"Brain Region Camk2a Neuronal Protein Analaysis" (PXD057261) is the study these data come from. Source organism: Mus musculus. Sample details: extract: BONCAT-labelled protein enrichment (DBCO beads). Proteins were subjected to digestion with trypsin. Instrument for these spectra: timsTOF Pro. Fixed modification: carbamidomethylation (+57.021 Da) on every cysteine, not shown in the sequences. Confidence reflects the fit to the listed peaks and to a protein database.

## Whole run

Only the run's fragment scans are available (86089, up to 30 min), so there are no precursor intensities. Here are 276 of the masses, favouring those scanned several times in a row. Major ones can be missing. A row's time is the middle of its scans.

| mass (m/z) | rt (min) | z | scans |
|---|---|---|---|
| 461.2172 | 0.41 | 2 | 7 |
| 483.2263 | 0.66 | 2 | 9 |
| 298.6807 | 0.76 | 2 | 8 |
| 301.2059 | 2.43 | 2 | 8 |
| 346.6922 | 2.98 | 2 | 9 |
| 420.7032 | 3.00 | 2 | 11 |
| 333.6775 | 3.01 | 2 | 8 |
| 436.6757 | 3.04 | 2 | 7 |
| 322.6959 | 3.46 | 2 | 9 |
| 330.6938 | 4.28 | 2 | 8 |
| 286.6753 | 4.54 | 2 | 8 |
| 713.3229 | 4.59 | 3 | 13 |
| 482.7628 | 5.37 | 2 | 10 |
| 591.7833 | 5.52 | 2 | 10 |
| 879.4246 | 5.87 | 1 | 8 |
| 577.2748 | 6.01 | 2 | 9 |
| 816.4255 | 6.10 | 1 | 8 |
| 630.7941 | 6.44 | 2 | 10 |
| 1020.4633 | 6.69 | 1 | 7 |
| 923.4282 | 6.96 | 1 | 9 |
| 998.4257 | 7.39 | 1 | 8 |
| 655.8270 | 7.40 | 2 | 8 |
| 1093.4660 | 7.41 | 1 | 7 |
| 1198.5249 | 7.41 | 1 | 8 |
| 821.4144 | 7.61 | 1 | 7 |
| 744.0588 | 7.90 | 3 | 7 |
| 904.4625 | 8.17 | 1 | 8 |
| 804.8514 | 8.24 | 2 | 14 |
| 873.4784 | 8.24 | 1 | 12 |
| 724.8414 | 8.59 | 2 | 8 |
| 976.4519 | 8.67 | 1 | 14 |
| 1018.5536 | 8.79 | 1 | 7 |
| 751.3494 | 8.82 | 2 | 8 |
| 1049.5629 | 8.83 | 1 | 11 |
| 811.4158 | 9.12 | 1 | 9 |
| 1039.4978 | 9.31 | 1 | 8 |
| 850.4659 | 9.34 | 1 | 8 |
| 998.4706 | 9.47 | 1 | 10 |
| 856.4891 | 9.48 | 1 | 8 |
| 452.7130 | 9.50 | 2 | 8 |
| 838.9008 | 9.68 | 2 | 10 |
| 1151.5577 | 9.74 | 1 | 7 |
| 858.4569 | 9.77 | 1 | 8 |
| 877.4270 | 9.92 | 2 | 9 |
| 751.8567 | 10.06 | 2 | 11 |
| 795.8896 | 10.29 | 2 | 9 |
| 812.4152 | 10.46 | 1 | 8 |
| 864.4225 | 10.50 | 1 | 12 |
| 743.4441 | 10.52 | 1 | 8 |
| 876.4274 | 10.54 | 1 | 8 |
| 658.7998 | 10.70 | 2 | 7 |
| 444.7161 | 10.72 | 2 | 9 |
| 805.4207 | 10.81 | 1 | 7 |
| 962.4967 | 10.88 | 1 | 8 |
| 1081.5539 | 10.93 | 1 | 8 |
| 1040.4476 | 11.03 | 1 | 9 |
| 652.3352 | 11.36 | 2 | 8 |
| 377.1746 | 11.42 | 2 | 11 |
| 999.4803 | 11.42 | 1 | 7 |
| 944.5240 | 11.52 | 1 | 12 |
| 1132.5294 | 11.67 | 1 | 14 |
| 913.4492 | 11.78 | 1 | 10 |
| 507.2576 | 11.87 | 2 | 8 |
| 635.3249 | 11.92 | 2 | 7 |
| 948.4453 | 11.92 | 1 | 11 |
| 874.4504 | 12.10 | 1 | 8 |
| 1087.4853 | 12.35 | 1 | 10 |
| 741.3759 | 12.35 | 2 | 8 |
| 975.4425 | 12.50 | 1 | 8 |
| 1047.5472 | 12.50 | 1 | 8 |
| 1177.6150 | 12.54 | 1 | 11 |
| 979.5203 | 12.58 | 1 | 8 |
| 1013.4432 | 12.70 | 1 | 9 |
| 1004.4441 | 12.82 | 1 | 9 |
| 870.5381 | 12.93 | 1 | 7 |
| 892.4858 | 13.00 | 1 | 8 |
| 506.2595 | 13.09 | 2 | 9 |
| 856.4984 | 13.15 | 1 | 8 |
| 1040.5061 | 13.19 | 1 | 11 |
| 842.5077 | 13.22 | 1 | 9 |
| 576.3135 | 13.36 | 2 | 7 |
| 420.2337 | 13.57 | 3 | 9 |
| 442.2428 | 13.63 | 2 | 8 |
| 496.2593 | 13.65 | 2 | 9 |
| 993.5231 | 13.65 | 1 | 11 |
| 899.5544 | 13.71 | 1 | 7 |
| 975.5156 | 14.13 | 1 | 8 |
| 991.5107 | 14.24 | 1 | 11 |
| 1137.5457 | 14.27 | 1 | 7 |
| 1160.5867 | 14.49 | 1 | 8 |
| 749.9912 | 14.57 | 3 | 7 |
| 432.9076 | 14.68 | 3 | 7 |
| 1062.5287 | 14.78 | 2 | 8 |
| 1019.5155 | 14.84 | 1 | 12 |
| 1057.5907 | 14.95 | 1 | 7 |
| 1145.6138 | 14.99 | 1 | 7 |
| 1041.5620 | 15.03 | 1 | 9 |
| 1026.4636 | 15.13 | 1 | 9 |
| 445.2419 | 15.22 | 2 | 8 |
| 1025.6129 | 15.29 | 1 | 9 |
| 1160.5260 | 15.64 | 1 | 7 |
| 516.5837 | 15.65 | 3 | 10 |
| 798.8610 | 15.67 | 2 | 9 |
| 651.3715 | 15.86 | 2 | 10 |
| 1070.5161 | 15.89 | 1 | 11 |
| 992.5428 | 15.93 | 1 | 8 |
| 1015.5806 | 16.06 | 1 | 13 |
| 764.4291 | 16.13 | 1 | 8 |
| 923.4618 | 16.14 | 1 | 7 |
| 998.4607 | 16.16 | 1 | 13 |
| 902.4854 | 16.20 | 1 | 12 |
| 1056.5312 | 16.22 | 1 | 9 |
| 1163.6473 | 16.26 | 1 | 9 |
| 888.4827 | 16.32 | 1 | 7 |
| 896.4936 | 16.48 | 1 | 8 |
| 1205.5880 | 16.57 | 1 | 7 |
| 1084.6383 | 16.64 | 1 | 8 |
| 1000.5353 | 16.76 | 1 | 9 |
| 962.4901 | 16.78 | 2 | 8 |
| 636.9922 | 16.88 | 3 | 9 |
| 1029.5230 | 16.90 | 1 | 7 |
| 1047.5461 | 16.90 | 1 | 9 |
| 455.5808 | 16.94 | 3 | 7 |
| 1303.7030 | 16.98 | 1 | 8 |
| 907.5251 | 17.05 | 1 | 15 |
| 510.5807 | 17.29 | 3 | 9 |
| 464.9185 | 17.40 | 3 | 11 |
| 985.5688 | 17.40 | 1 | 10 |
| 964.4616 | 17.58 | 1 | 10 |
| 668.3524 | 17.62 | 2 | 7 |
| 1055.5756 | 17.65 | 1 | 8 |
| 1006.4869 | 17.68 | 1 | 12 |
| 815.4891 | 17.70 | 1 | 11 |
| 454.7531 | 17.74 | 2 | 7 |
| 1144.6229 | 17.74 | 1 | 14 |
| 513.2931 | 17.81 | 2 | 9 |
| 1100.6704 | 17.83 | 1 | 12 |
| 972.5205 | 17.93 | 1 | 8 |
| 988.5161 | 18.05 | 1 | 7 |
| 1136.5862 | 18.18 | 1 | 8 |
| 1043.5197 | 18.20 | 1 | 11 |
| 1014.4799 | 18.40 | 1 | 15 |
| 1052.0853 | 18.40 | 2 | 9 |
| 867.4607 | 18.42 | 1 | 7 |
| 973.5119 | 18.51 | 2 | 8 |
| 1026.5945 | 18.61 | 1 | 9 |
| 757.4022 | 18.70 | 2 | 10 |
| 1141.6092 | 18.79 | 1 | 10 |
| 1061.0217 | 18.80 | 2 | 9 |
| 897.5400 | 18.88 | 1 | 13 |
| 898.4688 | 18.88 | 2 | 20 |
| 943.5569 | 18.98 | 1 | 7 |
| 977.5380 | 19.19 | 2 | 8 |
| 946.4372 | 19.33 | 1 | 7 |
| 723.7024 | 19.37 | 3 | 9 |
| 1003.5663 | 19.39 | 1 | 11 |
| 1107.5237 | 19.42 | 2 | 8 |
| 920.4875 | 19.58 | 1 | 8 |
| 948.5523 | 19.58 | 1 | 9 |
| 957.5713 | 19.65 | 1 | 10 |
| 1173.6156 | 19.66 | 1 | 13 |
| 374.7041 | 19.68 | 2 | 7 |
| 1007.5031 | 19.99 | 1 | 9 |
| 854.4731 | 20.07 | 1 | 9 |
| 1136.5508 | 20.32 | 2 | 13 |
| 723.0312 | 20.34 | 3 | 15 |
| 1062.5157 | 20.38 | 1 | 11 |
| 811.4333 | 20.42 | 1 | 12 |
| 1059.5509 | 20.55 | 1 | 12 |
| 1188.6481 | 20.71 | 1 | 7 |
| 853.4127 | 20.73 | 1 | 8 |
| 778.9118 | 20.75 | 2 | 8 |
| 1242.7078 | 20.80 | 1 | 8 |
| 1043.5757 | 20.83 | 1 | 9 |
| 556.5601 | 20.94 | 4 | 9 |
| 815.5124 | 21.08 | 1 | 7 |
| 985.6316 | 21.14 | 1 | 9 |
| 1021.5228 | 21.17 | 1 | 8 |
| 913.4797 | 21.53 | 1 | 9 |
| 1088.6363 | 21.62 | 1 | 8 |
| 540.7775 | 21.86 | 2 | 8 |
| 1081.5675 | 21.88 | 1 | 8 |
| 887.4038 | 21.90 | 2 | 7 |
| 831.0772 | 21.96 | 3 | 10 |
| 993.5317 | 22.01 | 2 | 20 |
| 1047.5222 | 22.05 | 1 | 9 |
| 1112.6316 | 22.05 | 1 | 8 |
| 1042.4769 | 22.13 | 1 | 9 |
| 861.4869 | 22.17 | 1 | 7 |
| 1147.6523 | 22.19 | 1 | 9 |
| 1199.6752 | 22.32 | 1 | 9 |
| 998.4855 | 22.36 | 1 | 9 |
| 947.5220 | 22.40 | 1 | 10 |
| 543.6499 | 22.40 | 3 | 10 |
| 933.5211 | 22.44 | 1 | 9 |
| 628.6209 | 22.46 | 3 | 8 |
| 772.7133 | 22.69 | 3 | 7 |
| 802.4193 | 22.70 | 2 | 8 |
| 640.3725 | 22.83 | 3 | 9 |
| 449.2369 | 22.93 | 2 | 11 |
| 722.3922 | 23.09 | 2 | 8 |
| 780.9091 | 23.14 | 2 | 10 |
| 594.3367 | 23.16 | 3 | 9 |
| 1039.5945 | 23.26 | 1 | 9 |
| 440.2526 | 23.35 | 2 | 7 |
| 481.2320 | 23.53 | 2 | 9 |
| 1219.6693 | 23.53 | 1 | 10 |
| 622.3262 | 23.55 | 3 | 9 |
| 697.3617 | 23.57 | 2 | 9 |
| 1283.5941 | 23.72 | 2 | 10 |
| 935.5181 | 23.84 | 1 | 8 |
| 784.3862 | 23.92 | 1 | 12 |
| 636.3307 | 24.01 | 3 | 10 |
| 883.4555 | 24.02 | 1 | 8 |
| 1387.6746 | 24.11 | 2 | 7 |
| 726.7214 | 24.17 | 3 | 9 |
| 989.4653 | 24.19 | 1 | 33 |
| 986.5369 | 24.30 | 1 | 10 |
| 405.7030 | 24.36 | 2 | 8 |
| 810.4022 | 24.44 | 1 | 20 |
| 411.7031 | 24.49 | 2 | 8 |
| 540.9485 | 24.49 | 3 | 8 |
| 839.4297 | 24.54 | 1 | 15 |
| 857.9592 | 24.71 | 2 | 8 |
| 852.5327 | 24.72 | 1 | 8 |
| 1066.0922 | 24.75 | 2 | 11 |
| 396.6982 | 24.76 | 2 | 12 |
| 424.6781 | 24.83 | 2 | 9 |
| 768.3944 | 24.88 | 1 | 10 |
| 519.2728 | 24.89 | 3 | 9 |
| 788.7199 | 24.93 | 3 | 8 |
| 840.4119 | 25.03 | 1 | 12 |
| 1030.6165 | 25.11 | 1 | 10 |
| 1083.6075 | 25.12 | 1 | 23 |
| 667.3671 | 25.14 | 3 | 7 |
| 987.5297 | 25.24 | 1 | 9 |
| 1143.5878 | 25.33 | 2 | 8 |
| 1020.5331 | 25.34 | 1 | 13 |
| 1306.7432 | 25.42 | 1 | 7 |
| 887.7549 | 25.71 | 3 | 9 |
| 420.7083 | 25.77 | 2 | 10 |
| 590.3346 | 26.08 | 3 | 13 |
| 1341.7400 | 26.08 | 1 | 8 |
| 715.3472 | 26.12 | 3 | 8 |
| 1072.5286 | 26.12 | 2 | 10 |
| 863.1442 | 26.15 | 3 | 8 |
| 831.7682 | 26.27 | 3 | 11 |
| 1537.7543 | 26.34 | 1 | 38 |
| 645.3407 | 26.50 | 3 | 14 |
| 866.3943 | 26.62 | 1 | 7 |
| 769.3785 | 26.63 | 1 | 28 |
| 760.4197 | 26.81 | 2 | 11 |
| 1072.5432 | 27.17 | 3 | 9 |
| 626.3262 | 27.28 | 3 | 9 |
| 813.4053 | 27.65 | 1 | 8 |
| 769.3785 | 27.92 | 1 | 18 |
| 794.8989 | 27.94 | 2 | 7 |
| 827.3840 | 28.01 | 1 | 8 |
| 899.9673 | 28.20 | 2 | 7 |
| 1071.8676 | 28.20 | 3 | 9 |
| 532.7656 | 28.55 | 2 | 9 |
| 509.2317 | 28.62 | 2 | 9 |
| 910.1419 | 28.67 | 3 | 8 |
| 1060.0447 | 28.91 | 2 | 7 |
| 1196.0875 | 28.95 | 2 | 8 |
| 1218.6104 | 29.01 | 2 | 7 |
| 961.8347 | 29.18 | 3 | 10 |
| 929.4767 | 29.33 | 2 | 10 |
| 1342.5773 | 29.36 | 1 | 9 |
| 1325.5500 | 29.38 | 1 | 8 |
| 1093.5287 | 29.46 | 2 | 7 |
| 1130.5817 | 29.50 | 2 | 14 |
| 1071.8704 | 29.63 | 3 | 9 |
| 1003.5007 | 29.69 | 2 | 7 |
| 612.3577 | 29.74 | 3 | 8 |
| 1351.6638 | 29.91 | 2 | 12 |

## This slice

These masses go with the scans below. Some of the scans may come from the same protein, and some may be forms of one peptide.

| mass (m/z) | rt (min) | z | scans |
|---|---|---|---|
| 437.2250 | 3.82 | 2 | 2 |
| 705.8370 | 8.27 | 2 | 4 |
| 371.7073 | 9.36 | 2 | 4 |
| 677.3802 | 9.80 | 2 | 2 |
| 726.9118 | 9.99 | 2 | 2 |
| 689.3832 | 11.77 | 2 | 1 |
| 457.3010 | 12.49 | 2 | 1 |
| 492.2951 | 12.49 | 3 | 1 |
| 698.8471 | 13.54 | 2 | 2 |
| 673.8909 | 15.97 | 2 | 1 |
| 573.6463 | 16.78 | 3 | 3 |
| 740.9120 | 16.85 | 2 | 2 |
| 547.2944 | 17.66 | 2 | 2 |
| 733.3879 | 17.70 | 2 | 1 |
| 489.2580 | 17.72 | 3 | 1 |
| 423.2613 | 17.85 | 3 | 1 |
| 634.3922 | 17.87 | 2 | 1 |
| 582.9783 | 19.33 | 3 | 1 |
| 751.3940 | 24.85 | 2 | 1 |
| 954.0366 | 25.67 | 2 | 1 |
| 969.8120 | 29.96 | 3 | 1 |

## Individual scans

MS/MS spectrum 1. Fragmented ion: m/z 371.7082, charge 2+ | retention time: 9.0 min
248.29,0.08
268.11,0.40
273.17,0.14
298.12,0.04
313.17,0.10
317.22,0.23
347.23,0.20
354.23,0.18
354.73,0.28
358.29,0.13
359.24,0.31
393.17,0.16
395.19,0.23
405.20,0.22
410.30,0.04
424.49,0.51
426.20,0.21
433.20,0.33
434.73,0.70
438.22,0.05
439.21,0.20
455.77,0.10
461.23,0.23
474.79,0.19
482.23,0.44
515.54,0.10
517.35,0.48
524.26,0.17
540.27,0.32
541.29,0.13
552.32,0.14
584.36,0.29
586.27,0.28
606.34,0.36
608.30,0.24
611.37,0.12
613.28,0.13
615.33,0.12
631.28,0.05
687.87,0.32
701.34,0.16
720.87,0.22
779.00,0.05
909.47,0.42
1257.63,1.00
Ranked matches: none found

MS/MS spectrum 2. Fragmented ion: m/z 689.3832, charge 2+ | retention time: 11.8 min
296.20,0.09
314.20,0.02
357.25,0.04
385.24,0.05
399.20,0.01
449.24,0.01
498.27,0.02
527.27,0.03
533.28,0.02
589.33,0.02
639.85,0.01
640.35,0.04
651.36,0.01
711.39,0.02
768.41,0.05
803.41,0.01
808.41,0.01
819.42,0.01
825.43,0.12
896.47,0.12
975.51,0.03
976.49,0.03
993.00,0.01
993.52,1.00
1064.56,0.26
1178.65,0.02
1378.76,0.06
Ranked matches:
1. VTLAPAGGALQHSR, probability 0.99
Explained peaks: {"399.20": "y3+", "527.27": "y4+", "640.35": "y5+", "711.39": "y6+", "768.41": "y7+", "825.43": "y8+", "896.47": "y9+", "993.52": "y10+", "1064.56": "y11+", "589.33": "y12++", "639.85": "y13++", "314.20": "b3+", "385.24": "b4+", "808.41": "y8-NH3+", "975.51": "y10-H2O+", "976.49": "y10-NH3+", "296.20": "b3-H2O+", "357.25": "a4+"}

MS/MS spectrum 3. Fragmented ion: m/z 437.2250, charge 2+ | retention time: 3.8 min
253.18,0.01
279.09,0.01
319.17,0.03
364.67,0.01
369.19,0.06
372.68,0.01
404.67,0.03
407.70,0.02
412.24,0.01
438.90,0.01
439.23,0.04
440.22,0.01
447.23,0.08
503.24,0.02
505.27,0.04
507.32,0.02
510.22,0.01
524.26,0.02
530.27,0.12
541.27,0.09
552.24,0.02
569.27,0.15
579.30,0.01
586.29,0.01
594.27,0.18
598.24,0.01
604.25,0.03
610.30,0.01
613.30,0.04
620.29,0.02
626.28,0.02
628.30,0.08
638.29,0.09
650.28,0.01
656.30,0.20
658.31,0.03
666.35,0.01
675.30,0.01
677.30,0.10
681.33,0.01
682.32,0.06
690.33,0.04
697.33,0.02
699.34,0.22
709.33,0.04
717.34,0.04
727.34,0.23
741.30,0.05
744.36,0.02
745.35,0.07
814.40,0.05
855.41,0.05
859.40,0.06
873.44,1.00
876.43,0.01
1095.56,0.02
Ranked matches:
1. RPDAESAK, probability 0.99
Explained peaks: {"505.27": "y5+", "620.29": "y6+", "717.34": "y7+", "369.19": "b3+", "440.22": "b4+", "569.27": "b5+", "656.30": "b6+", "727.34": "b7+", "699.34": "y7-H2O+", "552.24": "b5-NH3+", "638.29": "b6-H2O+", "709.33": "b7-H2O+", "628.30": "a6+", "873.44": "p+"}

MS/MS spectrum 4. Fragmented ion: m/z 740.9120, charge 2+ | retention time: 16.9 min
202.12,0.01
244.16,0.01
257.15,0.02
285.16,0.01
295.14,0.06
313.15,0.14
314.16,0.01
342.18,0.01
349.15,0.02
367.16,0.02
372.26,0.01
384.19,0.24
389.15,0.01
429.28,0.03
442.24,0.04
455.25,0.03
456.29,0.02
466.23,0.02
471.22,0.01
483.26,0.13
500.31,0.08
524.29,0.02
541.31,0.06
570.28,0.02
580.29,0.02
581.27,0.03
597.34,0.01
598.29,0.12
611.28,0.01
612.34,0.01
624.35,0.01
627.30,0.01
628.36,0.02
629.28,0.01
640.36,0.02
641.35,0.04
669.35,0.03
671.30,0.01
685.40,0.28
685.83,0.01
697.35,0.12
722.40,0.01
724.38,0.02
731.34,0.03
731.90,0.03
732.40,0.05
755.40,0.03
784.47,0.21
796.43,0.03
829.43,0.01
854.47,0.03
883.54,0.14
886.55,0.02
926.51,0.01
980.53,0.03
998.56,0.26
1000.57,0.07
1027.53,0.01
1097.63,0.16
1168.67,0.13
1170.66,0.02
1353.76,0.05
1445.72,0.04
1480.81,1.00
Ranked matches:
1. (+27.99)-VGQAVDVVGQAGKPK, probability 0.90
Explained peaks: {"244.16": "y2+", "372.26": "y3+", "429.28": "y4+", "500.31": "y5+", "685.40": "y7+", "784.47": "y8+", "883.54": "y9+", "998.56": "y10+", "1097.63": "y11+", "1168.67": "y12+", "1353.76": "y14+", "313.15": "b3+", "384.19": "b4+", "483.26": "b5+", "598.29": "b6+", "697.35": "b7+", "796.43": "b8+", "980.53": "y10-H2O+", "640.36": "y13-NH3++", "295.14": "b3-H2O+", "367.16": "b4-NH3+", "466.23": "b5-NH3+", "285.16": "a3+", "669.35": "a7+", "731.90": "p-H2O++", "732.40": "p-NH3++", "1480.81": "p+"}

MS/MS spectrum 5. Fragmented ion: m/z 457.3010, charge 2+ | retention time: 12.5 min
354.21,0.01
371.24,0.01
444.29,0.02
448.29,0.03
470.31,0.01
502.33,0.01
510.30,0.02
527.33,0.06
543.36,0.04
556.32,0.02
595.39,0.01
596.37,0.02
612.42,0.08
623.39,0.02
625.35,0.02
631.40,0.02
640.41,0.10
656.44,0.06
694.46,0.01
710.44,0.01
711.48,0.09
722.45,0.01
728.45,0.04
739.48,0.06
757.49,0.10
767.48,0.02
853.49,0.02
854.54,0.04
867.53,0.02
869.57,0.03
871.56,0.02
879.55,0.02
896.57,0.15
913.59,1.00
Ranked matches:
1. RTLVGLVR, probability 0.99
Explained peaks: {"444.29": "y4+", "543.36": "y5+", "656.44": "y6+", "757.49": "y7+", "371.24": "b3+", "470.31": "b4+", "527.33": "b5+", "640.41": "b6+", "739.48": "b7+", "354.21": "b3-NH3+", "510.30": "b5-NH3+", "623.39": "b6-NH3+", "722.45": "b7-NH3+", "612.42": "a6+", "711.48": "a7+", "448.29": "p-H2O++", "913.59": "p+"}

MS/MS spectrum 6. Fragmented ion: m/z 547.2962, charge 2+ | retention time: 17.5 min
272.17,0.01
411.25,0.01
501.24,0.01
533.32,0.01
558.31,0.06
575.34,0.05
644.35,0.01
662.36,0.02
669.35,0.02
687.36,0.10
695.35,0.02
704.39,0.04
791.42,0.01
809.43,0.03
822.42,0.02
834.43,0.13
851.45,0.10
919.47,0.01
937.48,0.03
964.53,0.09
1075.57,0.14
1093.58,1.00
Ranked matches:
1. ELFEFRPR, probability 0.99
Explained peaks: {"272.17": "y2+", "575.34": "y4+", "704.39": "y5+", "851.45": "y6+", "964.53": "y7+", "822.42": "b6+", "919.47": "b7+", "411.25": "y3-NH3+", "558.31": "y4-NH3+", "687.36": "y5-NH3+", "834.43": "y6-NH3+", "501.24": "b4-H2O+", "1093.58": "p+"}

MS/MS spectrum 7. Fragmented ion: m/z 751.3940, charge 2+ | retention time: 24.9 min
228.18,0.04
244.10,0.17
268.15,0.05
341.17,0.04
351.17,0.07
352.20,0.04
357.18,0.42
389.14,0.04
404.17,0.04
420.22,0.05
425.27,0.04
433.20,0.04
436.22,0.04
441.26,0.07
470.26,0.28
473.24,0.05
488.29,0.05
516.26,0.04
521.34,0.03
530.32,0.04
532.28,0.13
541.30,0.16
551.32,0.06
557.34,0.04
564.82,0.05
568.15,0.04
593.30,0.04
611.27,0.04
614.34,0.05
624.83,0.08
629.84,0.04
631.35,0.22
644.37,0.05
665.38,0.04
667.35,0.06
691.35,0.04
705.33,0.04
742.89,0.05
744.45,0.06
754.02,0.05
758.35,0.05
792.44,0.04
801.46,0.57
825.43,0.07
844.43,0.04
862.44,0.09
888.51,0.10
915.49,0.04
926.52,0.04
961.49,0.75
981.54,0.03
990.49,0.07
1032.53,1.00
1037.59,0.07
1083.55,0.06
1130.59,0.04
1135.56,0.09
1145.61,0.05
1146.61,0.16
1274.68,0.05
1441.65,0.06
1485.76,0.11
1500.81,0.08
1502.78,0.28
Ranked matches:
1. (+27.99)-SGALLACGIVNSGVR, probability 0.90
Explained peaks: {"532.28": "y5+", "631.35": "y6+", "801.46": "y8+", "961.49": "y9+", "1032.53": "y10+", "1145.61": "y11+", "629.84": "y12++", "665.38": "y13++", "244.10": "b3+", "357.18": "b4+", "470.26": "b5+", "541.30": "b6+", "758.35": "b8+", "614.34": "y6-NH3+", "742.89": "p-NH3++"}

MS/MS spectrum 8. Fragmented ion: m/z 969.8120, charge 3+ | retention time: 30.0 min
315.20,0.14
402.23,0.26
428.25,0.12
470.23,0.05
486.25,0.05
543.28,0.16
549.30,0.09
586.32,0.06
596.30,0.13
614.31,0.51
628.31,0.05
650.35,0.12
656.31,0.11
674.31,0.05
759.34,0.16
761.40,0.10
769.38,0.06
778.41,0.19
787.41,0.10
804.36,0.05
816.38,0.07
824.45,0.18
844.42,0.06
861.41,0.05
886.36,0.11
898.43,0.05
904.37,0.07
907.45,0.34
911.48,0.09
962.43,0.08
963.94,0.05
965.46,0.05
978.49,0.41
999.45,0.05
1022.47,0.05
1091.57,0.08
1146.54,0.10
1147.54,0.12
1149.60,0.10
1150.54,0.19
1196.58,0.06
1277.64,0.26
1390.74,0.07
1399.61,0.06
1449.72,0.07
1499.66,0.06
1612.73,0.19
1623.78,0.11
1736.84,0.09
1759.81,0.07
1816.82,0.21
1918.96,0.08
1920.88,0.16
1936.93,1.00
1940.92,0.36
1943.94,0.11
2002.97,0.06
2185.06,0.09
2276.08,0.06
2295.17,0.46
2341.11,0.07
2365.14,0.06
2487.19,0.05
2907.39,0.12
Ranked matches:
1. SLVQDAPLSDCTETIEGLAEQTFSPAK, probability 0.90
Explained peaks: {"315.20": "y3+", "402.23": "y4+", "549.30": "y5+", "650.35": "y6+", "778.41": "y7+", "907.45": "y8+", "978.49": "y9+", "1091.57": "y10+", "1277.64": "y12+", "1390.74": "y13+", "1147.54": "y21++", "2365.14": "y22+", "428.25": "b4+", "543.28": "b5+", "614.31": "b6+", "824.45": "b8+", "911.48": "b9+", "1759.81": "b16+", "1816.82": "b17+", "2276.08": "y21-H2O+", "596.30": "b6-H2O+", "1399.61": "b13-NH3+", "1499.66": "b14-H2O+", "1612.73": "b15-H2O+", "2341.11": "b22-H2O+", "586.32": "a6+", "2907.39": "p+"}

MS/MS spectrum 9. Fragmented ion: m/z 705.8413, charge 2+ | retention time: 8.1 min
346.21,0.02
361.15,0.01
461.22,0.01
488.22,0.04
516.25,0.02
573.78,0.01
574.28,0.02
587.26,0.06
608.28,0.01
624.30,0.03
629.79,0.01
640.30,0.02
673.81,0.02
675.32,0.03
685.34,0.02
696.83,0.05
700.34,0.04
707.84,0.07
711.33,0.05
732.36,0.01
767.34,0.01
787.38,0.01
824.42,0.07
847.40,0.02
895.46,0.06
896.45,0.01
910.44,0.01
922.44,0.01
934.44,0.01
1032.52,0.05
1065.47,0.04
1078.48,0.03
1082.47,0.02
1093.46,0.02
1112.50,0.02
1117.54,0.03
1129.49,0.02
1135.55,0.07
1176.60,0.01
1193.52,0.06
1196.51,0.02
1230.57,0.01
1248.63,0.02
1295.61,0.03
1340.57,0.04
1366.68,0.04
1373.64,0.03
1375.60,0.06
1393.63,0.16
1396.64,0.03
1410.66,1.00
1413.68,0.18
Ranked matches:
1. YTNHALSYDQAK, probability 0.99
Explained peaks: {"346.21": "y3+", "624.30": "y5+", "711.33": "y6+", "824.42": "y7+", "895.46": "y8+", "1032.52": "y9+", "573.78": "y10++", "587.26": "b5+", "700.34": "b6+", "787.38": "b7+", "1065.47": "b9+", "1193.52": "b10+", "1230.57": "y11-NH3+", "361.15": "b3-H2O+", "696.83": "p-H2O++", "1410.66": "p+"}

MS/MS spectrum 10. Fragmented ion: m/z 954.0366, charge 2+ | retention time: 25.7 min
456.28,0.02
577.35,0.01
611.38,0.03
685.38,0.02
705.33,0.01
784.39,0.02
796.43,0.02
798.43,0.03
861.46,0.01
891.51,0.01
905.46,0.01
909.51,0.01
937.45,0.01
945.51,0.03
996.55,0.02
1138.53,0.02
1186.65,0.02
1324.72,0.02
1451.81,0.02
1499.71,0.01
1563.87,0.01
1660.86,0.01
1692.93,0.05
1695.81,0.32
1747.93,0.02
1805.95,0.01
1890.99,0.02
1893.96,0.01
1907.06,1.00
Ranked matches:
1. TLQLLNDLSIGYSSVRK, probability 0.90
Explained peaks: {"796.43": "y7+", "909.51": "y8+", "996.55": "y9+", "1692.93": "y15+", "456.28": "b4+", "798.43": "b7+", "891.51": "y8-H2O+", "1907.06": "p+"}

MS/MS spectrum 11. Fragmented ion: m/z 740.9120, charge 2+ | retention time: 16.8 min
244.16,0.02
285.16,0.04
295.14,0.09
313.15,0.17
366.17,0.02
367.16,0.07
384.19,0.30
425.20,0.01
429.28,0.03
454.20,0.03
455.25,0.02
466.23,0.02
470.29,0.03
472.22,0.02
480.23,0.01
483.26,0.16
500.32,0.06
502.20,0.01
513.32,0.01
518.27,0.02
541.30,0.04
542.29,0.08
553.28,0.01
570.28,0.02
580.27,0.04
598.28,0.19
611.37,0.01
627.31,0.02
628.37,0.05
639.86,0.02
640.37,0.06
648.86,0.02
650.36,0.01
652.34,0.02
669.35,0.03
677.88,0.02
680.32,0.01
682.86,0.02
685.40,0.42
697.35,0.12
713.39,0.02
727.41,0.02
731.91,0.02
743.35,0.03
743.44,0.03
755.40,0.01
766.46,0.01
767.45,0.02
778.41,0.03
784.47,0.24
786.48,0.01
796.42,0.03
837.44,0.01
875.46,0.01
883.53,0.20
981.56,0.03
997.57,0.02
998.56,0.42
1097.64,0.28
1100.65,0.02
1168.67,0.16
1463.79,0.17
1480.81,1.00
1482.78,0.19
The same precursor as scan 4 and at about the same time. Recurring here: scan 4's y4+, y5+, y7+, y8+, y9+, y10+, y11+ and y12+.
Ranked matches:
1. (+27.99)-VGQAVDVVGQAGKPK, probability 0.60
2. none of these, probability 0.40
Explained peaks: {"244.16": "y2+", "429.28": "y4+", "500.32": "y5+", "628.37": "y6+", "685.40": "y7+", "784.47": "y8+", "883.53": "y9+", "998.56": "y10+", "1097.64": "y11+", "1168.67": "y12+", "648.86": "y13++", "313.15": "b3+", "384.19": "b4+", "483.26": "b5+", "598.28": "b6+", "697.35": "b7+", "796.42": "b8+", "767.45": "y8-NH3+", "639.86": "y13-H2O++", "295.14": "b3-H2O+", "366.17": "b4-H2O+", "367.16": "b4-NH3+", "466.23": "b5-NH3+", "580.27": "b6-H2O+", "680.32": "b7-NH3+", "778.41": "b8-H2O+", "285.16": "a3+", "570.28": "a6+", "669.35": "a7+", "731.91": "p-H2O++", "1480.81": "p+"}

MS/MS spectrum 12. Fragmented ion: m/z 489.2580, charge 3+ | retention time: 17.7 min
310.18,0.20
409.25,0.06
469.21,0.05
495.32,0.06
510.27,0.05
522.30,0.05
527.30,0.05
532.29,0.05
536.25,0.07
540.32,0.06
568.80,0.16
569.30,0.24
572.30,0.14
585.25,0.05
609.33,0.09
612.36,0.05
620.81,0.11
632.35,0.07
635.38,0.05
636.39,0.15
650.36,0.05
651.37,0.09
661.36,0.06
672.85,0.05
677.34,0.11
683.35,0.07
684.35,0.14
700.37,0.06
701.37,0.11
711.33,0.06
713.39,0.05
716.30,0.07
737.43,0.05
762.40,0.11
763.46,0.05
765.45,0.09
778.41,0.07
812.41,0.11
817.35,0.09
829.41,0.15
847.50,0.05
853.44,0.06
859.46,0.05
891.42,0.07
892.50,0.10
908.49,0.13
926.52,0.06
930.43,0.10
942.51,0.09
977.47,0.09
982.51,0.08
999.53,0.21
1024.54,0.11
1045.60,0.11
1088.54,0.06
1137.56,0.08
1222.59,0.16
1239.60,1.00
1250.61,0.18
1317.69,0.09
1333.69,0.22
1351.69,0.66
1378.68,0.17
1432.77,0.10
Ranked matches:
1. LLTDDGNKWLYK, probability 0.90
Explained peaks: {"310.18": "y2+", "609.33": "y4+", "737.43": "y5+", "908.49": "y7+", "1239.60": "y10+", "1222.59": "y10-NH3+", "711.33": "b7-H2O+"}

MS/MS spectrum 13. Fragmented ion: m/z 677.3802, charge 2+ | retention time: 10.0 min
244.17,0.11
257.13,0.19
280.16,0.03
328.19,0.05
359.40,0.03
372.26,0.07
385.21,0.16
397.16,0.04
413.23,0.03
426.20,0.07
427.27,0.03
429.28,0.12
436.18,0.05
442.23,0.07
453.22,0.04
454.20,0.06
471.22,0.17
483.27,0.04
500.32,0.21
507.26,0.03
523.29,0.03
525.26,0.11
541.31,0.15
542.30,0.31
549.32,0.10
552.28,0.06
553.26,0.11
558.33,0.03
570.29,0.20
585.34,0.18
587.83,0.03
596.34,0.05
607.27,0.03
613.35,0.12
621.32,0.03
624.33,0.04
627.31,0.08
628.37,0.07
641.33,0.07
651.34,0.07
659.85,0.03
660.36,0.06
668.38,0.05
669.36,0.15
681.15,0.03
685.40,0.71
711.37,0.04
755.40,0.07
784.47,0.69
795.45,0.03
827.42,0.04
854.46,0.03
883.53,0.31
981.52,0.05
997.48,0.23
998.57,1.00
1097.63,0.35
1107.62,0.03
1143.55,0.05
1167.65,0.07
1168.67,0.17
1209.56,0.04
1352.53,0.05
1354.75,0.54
Against scan 4, this peptide measures about 127.06 Da lighter. Shared peaks include scan 4's y4+, y5+, y7+, y8+, y9+, y10+, y11+ and y12+. Shifted by that mass: scan 4's b4+ to 257.13 (b3+ here), b6+ to 471.22 (b5+ here), b7+ to 570.29 (b6+ here), b8+ to 669.36 (b7+ here).
Ranked matches:
1. GQAVDVVGQAGKPK, probability 0.99
Explained peaks: {"244.17": "y2+", "372.26": "y3+", "429.28": "y4+", "500.32": "y5+", "628.37": "y6+", "685.40": "y7+", "784.47": "y8+", "883.53": "y9+", "998.57": "y10+", "1097.63": "y11+", "549.32": "y11++", "1168.67": "y12+", "257.13": "b3+", "471.22": "b5+", "570.29": "b6+", "669.36": "b7+", "453.22": "b5-H2O+", "454.20": "b5-NH3+", "552.28": "b6-H2O+", "553.26": "b6-NH3+", "651.34": "b7-H2O+", "668.38": "p-H2O++", "385.21": "int(AVDV)"}

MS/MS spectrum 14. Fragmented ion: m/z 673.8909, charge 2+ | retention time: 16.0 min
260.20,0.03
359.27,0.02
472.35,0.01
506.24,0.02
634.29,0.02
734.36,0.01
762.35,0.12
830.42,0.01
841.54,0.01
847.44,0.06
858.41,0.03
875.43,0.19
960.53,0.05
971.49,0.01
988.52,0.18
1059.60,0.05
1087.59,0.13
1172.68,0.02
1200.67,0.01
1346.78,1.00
Ranked matches:
1. AYRDQQLLVLK, probability 0.99
Explained peaks: {"260.20": "y2+", "359.27": "y3+", "472.35": "y4+", "841.54": "y7+", "506.24": "b4+", "634.29": "b5+", "762.35": "b6+", "875.43": "b7+", "988.52": "b8+", "1087.59": "b9+", "1200.67": "b10+", "858.41": "b7-NH3+", "971.49": "b8-NH3+", "734.36": "a6+", "847.44": "a7+", "960.53": "a8+", "1059.60": "a9+", "1172.68": "a10+", "1346.78": "p+"}

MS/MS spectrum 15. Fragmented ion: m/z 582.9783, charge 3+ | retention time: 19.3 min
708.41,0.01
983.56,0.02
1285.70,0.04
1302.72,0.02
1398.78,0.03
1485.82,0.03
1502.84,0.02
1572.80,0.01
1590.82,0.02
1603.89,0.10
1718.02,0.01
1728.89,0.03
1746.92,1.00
Ranked matches:
1. (+27.99)-DTSLYRPALEELRR, probability 0.40
2. none of these, probability 0.60
Explained peaks: {"983.56": "y8+", "1302.72": "y10+", "708.41": "y11++", "1502.84": "y12+", "1603.89": "y13+", "1572.80": "b13+", "1285.70": "y10-NH3+", "1398.78": "y11-NH3+", "1485.82": "y12-NH3+", "1746.92": "p+"}

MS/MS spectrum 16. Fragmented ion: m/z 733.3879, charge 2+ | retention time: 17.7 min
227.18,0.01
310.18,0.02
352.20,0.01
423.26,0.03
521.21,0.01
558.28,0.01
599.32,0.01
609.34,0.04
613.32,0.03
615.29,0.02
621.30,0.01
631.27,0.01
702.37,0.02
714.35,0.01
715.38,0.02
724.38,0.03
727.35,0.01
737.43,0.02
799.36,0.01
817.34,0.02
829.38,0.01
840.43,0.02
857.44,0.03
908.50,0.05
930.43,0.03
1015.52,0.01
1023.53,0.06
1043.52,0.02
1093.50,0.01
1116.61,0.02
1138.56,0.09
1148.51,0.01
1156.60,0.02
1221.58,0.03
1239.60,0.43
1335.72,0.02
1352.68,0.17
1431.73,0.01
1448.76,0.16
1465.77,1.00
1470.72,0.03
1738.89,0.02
Same neutral mass as scan 12, in a different charge state and at about the same time. The peaks in common include scan 12's y2+, y4+, y5+, y7+ and y10+.
Ranked matches:
1. LLTDDGNKWLYK, probability 0.99
Explained peaks: {"310.18": "y2+", "423.26": "y3+", "609.34": "y4+", "737.43": "y5+", "908.50": "y7+", "1023.53": "y8+", "1138.56": "y9+", "1239.60": "y10+", "1352.68": "y11+", "227.18": "b2+", "558.28": "b5+", "615.29": "b6+", "857.44": "b8+", "1043.52": "b9+", "1156.60": "b10+", "1221.58": "y10-H2O+", "1015.52": "a9+", "724.38": "p-H2O++", "1465.77": "p+"}

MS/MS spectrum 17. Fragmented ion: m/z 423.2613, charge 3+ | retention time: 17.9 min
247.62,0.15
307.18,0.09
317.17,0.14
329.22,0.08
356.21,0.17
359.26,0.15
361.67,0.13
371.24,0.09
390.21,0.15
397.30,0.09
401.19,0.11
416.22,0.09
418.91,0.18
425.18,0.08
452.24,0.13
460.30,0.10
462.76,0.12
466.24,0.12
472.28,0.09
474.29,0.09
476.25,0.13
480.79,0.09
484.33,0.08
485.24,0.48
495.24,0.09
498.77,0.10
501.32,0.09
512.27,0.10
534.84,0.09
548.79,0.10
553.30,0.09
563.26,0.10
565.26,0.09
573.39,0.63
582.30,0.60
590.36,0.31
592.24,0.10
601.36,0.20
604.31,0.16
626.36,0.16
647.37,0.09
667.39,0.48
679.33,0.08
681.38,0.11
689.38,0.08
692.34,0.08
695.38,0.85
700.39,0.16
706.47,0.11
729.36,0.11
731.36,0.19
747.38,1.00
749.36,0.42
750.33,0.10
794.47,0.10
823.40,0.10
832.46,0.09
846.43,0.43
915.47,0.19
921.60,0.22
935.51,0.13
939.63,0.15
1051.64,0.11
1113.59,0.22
Ranked matches:
1. AQREPLLTLVK, probability 0.99
Explained peaks: {"359.26": "y3+", "460.30": "y4+", "573.39": "y5+", "534.84": "y9++", "485.24": "b4+", "582.30": "b5+", "695.38": "b6+", "1051.64": "y9-NH3+", "590.36": "y10-NH3++", "565.26": "b5-NH3+", "667.39": "a6+"}

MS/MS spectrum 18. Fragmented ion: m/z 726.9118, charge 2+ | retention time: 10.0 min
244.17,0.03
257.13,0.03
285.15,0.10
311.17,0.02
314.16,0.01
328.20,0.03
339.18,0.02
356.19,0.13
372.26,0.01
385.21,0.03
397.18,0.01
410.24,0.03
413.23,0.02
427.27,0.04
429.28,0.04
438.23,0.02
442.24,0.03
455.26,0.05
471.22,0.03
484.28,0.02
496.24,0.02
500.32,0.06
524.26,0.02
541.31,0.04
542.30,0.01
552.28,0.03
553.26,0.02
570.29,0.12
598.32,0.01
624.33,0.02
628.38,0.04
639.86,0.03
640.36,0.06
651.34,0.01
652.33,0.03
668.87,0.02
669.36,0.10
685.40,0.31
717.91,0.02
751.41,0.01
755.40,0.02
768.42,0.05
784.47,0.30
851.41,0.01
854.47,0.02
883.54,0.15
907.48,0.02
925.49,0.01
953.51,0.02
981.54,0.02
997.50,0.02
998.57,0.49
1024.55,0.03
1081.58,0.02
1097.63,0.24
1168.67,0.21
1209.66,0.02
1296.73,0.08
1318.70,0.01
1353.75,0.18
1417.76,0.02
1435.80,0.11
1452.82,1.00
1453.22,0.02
Relative to scan 4, this peptide measures about 28.00 Da lighter. Shared peaks include that scan's y5+, y7+, y8+, y9+, y10+, y11+, y12+ and y14+. Moved by the same mass: that scan's b3+ to 285.15, b4+ to 356.19, b5+ to 455.26, b6+ to 570.29, b7+ to 669.36.
Ranked matches:
1. VGQAVDVVGQAGKPK, probability 0.99
Explained peaks: {"244.17": "y2+", "372.26": "y3+", "429.28": "y4+", "500.32": "y5+", "628.38": "y6+", "685.40": "y7+", "784.47": "y8+", "883.54": "y9+", "998.57": "y10+", "1097.63": "y11+", "1168.67": "y12+", "1296.73": "y13+", "1353.75": "y14+", "285.15": "b3+", "356.19": "b4+", "455.26": "b5+", "570.29": "b6+", "669.36": "b7+", "768.42": "b8+", "953.51": "b10+", "1024.55": "b11+", "1081.58": "b12+", "1209.66": "b13+", "981.54": "y10-NH3+", "639.86": "y13-H2O++", "668.87": "y14-NH3++", "438.23": "b5-NH3+", "552.28": "b6-H2O+", "553.26": "b6-NH3+", "651.34": "b7-H2O+", "652.33": "b7-NH3+", "751.41": "b8-NH3+", "328.20": "a4+", "427.27": "a5+", "542.30": "a6+", "717.91": "p-H2O++", "1452.82": "p+", "257.13": "int(GQA)", "385.21": "int(AVDV)"}

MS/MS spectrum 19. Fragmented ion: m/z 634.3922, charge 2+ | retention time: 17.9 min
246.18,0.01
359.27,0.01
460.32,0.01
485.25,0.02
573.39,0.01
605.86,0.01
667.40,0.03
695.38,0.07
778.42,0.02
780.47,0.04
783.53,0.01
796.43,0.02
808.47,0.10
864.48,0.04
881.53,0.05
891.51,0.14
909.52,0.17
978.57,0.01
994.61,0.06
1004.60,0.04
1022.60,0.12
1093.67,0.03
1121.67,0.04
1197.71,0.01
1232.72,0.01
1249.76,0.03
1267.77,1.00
The same neutral mass as scan 17, in a different charge state and at about the same time. Recurring here: that scan's b4+, b6+, y3+, y4+ and y5+.
Ranked matches:
1. AQREPLLTLVK, probability 0.99
Explained peaks: {"246.18": "y2+", "359.27": "y3+", "460.32": "y4+", "573.39": "y5+", "783.53": "y7+", "485.25": "b4+", "695.38": "b6+", "808.47": "b7+", "909.52": "b8+", "1022.60": "b9+", "1121.67": "b10+", "891.51": "b8-H2O+", "1004.60": "b9-H2O+", "667.40": "a6+", "994.61": "a9+", "1093.67": "a10+", "1267.77": "p+"}

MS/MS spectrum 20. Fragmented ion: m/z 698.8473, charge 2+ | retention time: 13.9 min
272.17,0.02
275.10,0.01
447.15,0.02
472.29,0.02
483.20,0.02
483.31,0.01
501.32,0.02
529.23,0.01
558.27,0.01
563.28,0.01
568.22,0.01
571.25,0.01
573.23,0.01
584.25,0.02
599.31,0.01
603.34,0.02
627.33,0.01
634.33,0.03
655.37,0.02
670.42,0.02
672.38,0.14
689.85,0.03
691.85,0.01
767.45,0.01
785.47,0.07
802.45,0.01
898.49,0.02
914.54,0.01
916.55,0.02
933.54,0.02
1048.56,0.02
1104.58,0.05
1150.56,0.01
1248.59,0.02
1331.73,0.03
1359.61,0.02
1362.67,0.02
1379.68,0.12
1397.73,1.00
Ranked matches:
1. EYGDFLGNTKPR, probability 0.99
Explained peaks: {"272.17": "y2+", "501.32": "y4+", "672.38": "y6+", "785.47": "y7+", "1104.58": "y10+", "634.33": "y11++", "483.31": "y4-H2O+", "767.45": "y7-H2O+", "275.10": "b2-H2O+", "447.15": "b4-H2O+", "689.85": "p-H2O++"}

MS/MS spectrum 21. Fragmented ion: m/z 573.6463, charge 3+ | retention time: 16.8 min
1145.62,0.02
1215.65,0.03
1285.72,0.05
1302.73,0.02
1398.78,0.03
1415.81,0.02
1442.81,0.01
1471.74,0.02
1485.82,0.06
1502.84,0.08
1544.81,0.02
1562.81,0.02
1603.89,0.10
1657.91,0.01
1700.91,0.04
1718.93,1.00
Ranked matches:
1. DTSLYRPALEELRR, probability 0.90
Explained peaks: {"1302.73": "y10+", "1415.81": "y11+", "1502.84": "y12+", "1603.89": "y13+", "1544.81": "b13+", "1398.78": "y11-NH3+", "1485.82": "y12-NH3+", "1718.93": "p+"}

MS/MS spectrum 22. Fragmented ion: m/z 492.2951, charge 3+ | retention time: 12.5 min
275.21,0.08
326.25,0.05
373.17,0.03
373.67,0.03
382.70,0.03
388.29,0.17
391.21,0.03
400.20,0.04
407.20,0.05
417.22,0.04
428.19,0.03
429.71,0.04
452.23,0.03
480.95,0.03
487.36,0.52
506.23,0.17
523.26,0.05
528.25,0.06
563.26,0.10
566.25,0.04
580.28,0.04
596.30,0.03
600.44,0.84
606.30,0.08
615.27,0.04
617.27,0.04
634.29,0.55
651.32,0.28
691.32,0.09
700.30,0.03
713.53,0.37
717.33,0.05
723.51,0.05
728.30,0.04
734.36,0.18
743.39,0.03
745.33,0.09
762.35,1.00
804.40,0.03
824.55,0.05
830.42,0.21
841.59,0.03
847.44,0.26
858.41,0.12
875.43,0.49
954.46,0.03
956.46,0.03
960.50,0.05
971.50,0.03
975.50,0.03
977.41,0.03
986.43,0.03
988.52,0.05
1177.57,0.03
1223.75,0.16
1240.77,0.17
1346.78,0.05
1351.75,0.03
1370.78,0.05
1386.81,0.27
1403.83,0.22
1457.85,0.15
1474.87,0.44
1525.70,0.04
Relative to scan 14, this peptide measures about 128.10 Da heavier. The peaks in common include that scan's b4+, b5+, b6+, b7+ and b8+. Shifted by that mass: that scan's y2+ to 388.29 (y3+ here), y3+ to 487.36 (y4+ here), y4+ to 600.44 (y5+ here).
Ranked matches:
1. AYRDQQLLVLKK, probability 0.99
Explained peaks: {"275.21": "y2+", "388.29": "y3+", "487.36": "y4+", "600.44": "y5+", "713.53": "y6+", "841.59": "y7+", "1240.77": "y10+", "1403.83": "y11+", "391.21": "b3+", "506.23": "b4+", "634.29": "b5+", "762.35": "b6+", "875.43": "b7+", "988.52": "b8+", "824.55": "y7-NH3+", "1223.75": "y10-NH3+", "1386.81": "y11-NH3+", "617.27": "b5-NH3+", "745.33": "b6-NH3+", "858.41": "b7-NH3+", "429.71": "b7-NH3++", "971.50": "b8-NH3+", "606.30": "a5+", "734.36": "a6+", "847.44": "a7+", "1474.87": "p+", "326.25": "int(LLV)", "400.20": "int(RDQ)", "528.25": "int(RDQQ)", "563.26": "int(YRDQ)"}

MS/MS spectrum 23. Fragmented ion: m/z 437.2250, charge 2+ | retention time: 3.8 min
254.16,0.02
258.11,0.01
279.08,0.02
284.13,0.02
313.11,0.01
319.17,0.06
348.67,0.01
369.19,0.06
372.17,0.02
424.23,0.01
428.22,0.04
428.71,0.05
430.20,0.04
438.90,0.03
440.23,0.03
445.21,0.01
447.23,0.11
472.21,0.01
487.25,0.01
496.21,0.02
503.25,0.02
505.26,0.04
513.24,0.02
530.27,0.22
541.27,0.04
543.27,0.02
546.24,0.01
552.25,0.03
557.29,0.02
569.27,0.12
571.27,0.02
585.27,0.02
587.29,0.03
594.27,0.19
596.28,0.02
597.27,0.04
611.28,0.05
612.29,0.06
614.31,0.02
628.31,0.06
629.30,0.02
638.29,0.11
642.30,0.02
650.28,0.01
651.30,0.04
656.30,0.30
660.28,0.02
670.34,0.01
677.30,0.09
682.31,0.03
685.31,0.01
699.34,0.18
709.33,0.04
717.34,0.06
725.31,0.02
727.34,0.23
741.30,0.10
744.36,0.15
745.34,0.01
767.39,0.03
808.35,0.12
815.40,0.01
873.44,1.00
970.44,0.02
The same precursor as scan 3 and at about the same time. The peaks in common include that scan's b3+, b4+, b5+, b6+, b7+, y5+ and y7+.
Ranked matches:
1. RPDAESAK, probability 0.99
Explained peaks: {"505.26": "y5+", "717.34": "y7+", "254.16": "b2+", "369.19": "b3+", "440.23": "b4+", "569.27": "b5+", "656.30": "b6+", "727.34": "b7+", "487.25": "y5-H2O+", "552.25": "b5-NH3+", "638.29": "b6-H2O+", "709.33": "b7-H2O+", "628.31": "a6+", "699.34": "a7+", "428.22": "p-H2O++", "428.71": "p-NH3++", "873.44": "p+"}

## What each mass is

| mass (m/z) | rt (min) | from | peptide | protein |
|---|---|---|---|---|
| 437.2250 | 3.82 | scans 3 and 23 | RPDAESAK | Exog |
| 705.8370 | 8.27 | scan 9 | YTNHALSYDQAK | Exog |
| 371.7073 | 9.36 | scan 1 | unlabelled | - |
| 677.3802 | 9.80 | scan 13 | GQAVDVVGQAGKPK | Psmd2 |
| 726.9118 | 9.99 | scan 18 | VGQAVDVVGQAGKPK | Psmd2 |
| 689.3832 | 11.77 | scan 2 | VTLAPAGGALQHSR | Irs2 |
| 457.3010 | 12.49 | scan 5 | RTLVGLVR | Xpo7 |
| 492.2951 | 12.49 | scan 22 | AYRDQQLLVLKK | Lpgat1 |
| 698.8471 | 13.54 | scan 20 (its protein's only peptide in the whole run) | EYGDFLGNTKPR | Slc30a9 (rests on one peptide) |
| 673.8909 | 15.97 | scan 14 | AYRDQQLLVLK | Lpgat1 |
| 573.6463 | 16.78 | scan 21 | DTSLYRPALEELRR | Psmd2 |
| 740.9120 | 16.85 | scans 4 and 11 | (+27.99)-VGQAVDVVGQAGKPK | Psmd2 |
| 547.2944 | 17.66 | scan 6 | ELFEFRPR | Irs2 |
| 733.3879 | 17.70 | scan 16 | LLTDDGNKWLYK | Psmd2 |
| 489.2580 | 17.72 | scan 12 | LLTDDGNKWLYK | Psmd2 |
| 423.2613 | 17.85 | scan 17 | AQREPLLTLVK | Psmd2 |
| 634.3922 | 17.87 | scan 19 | AQREPLLTLVK | Psmd2 |
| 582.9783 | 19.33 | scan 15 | (+27.99)-DTSLYRPALEELRR (only a guess) | Psmd2, if the peptide is right |
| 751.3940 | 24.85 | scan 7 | (+27.99)-SGALLACGIVNSGVR | Psmd2 |
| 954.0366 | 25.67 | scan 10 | TLQLLNDLSIGYSSVRK | Xpo7 |
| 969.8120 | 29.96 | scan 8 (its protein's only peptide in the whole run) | SLVQDAPLSDCTETIEGLAEQTFSPAK | Add1 (rests on one peptide) |

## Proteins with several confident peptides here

- Scans 2 and 6: 2 peptides of Insulin receptor substrate 2 (Irs2, P81122). These scans cover residues 293-300 and 413-426 of its 1321 residues.
- Scans 3, 9 and 23: 2 peptides of Nuclease EXOG, mitochondrial (Exog, Q8C163). These scans cover residues 41-48 and 77-88 of its 368 residues.
- Scans 4, 7, 12, 13, 16, 17, 18, 19 and 21: 6 peptides of 26S proteasome non-ATPase regulatory subunit 2 (Psmd2, Q8VDM4). These scans cover residues 67-80, 179-189, 390-401, 442-456 and 846-860 of its 908 residues. Scans 11 and 15 may belong here too.
- Scans 5 and 10: 2 peptides of Exportin-7 (Xpo7, Q9EPK7). These scans cover residues 613-629 and 717-724 of its 1087 residues.
- Scans 14 and 22: 2 peptides of Acyl-CoA:lysophosphatidylglycerol acyltransferase 1 (Lpgat1, Q91YX5). These scans cover residues 154-165 of its 370 residues.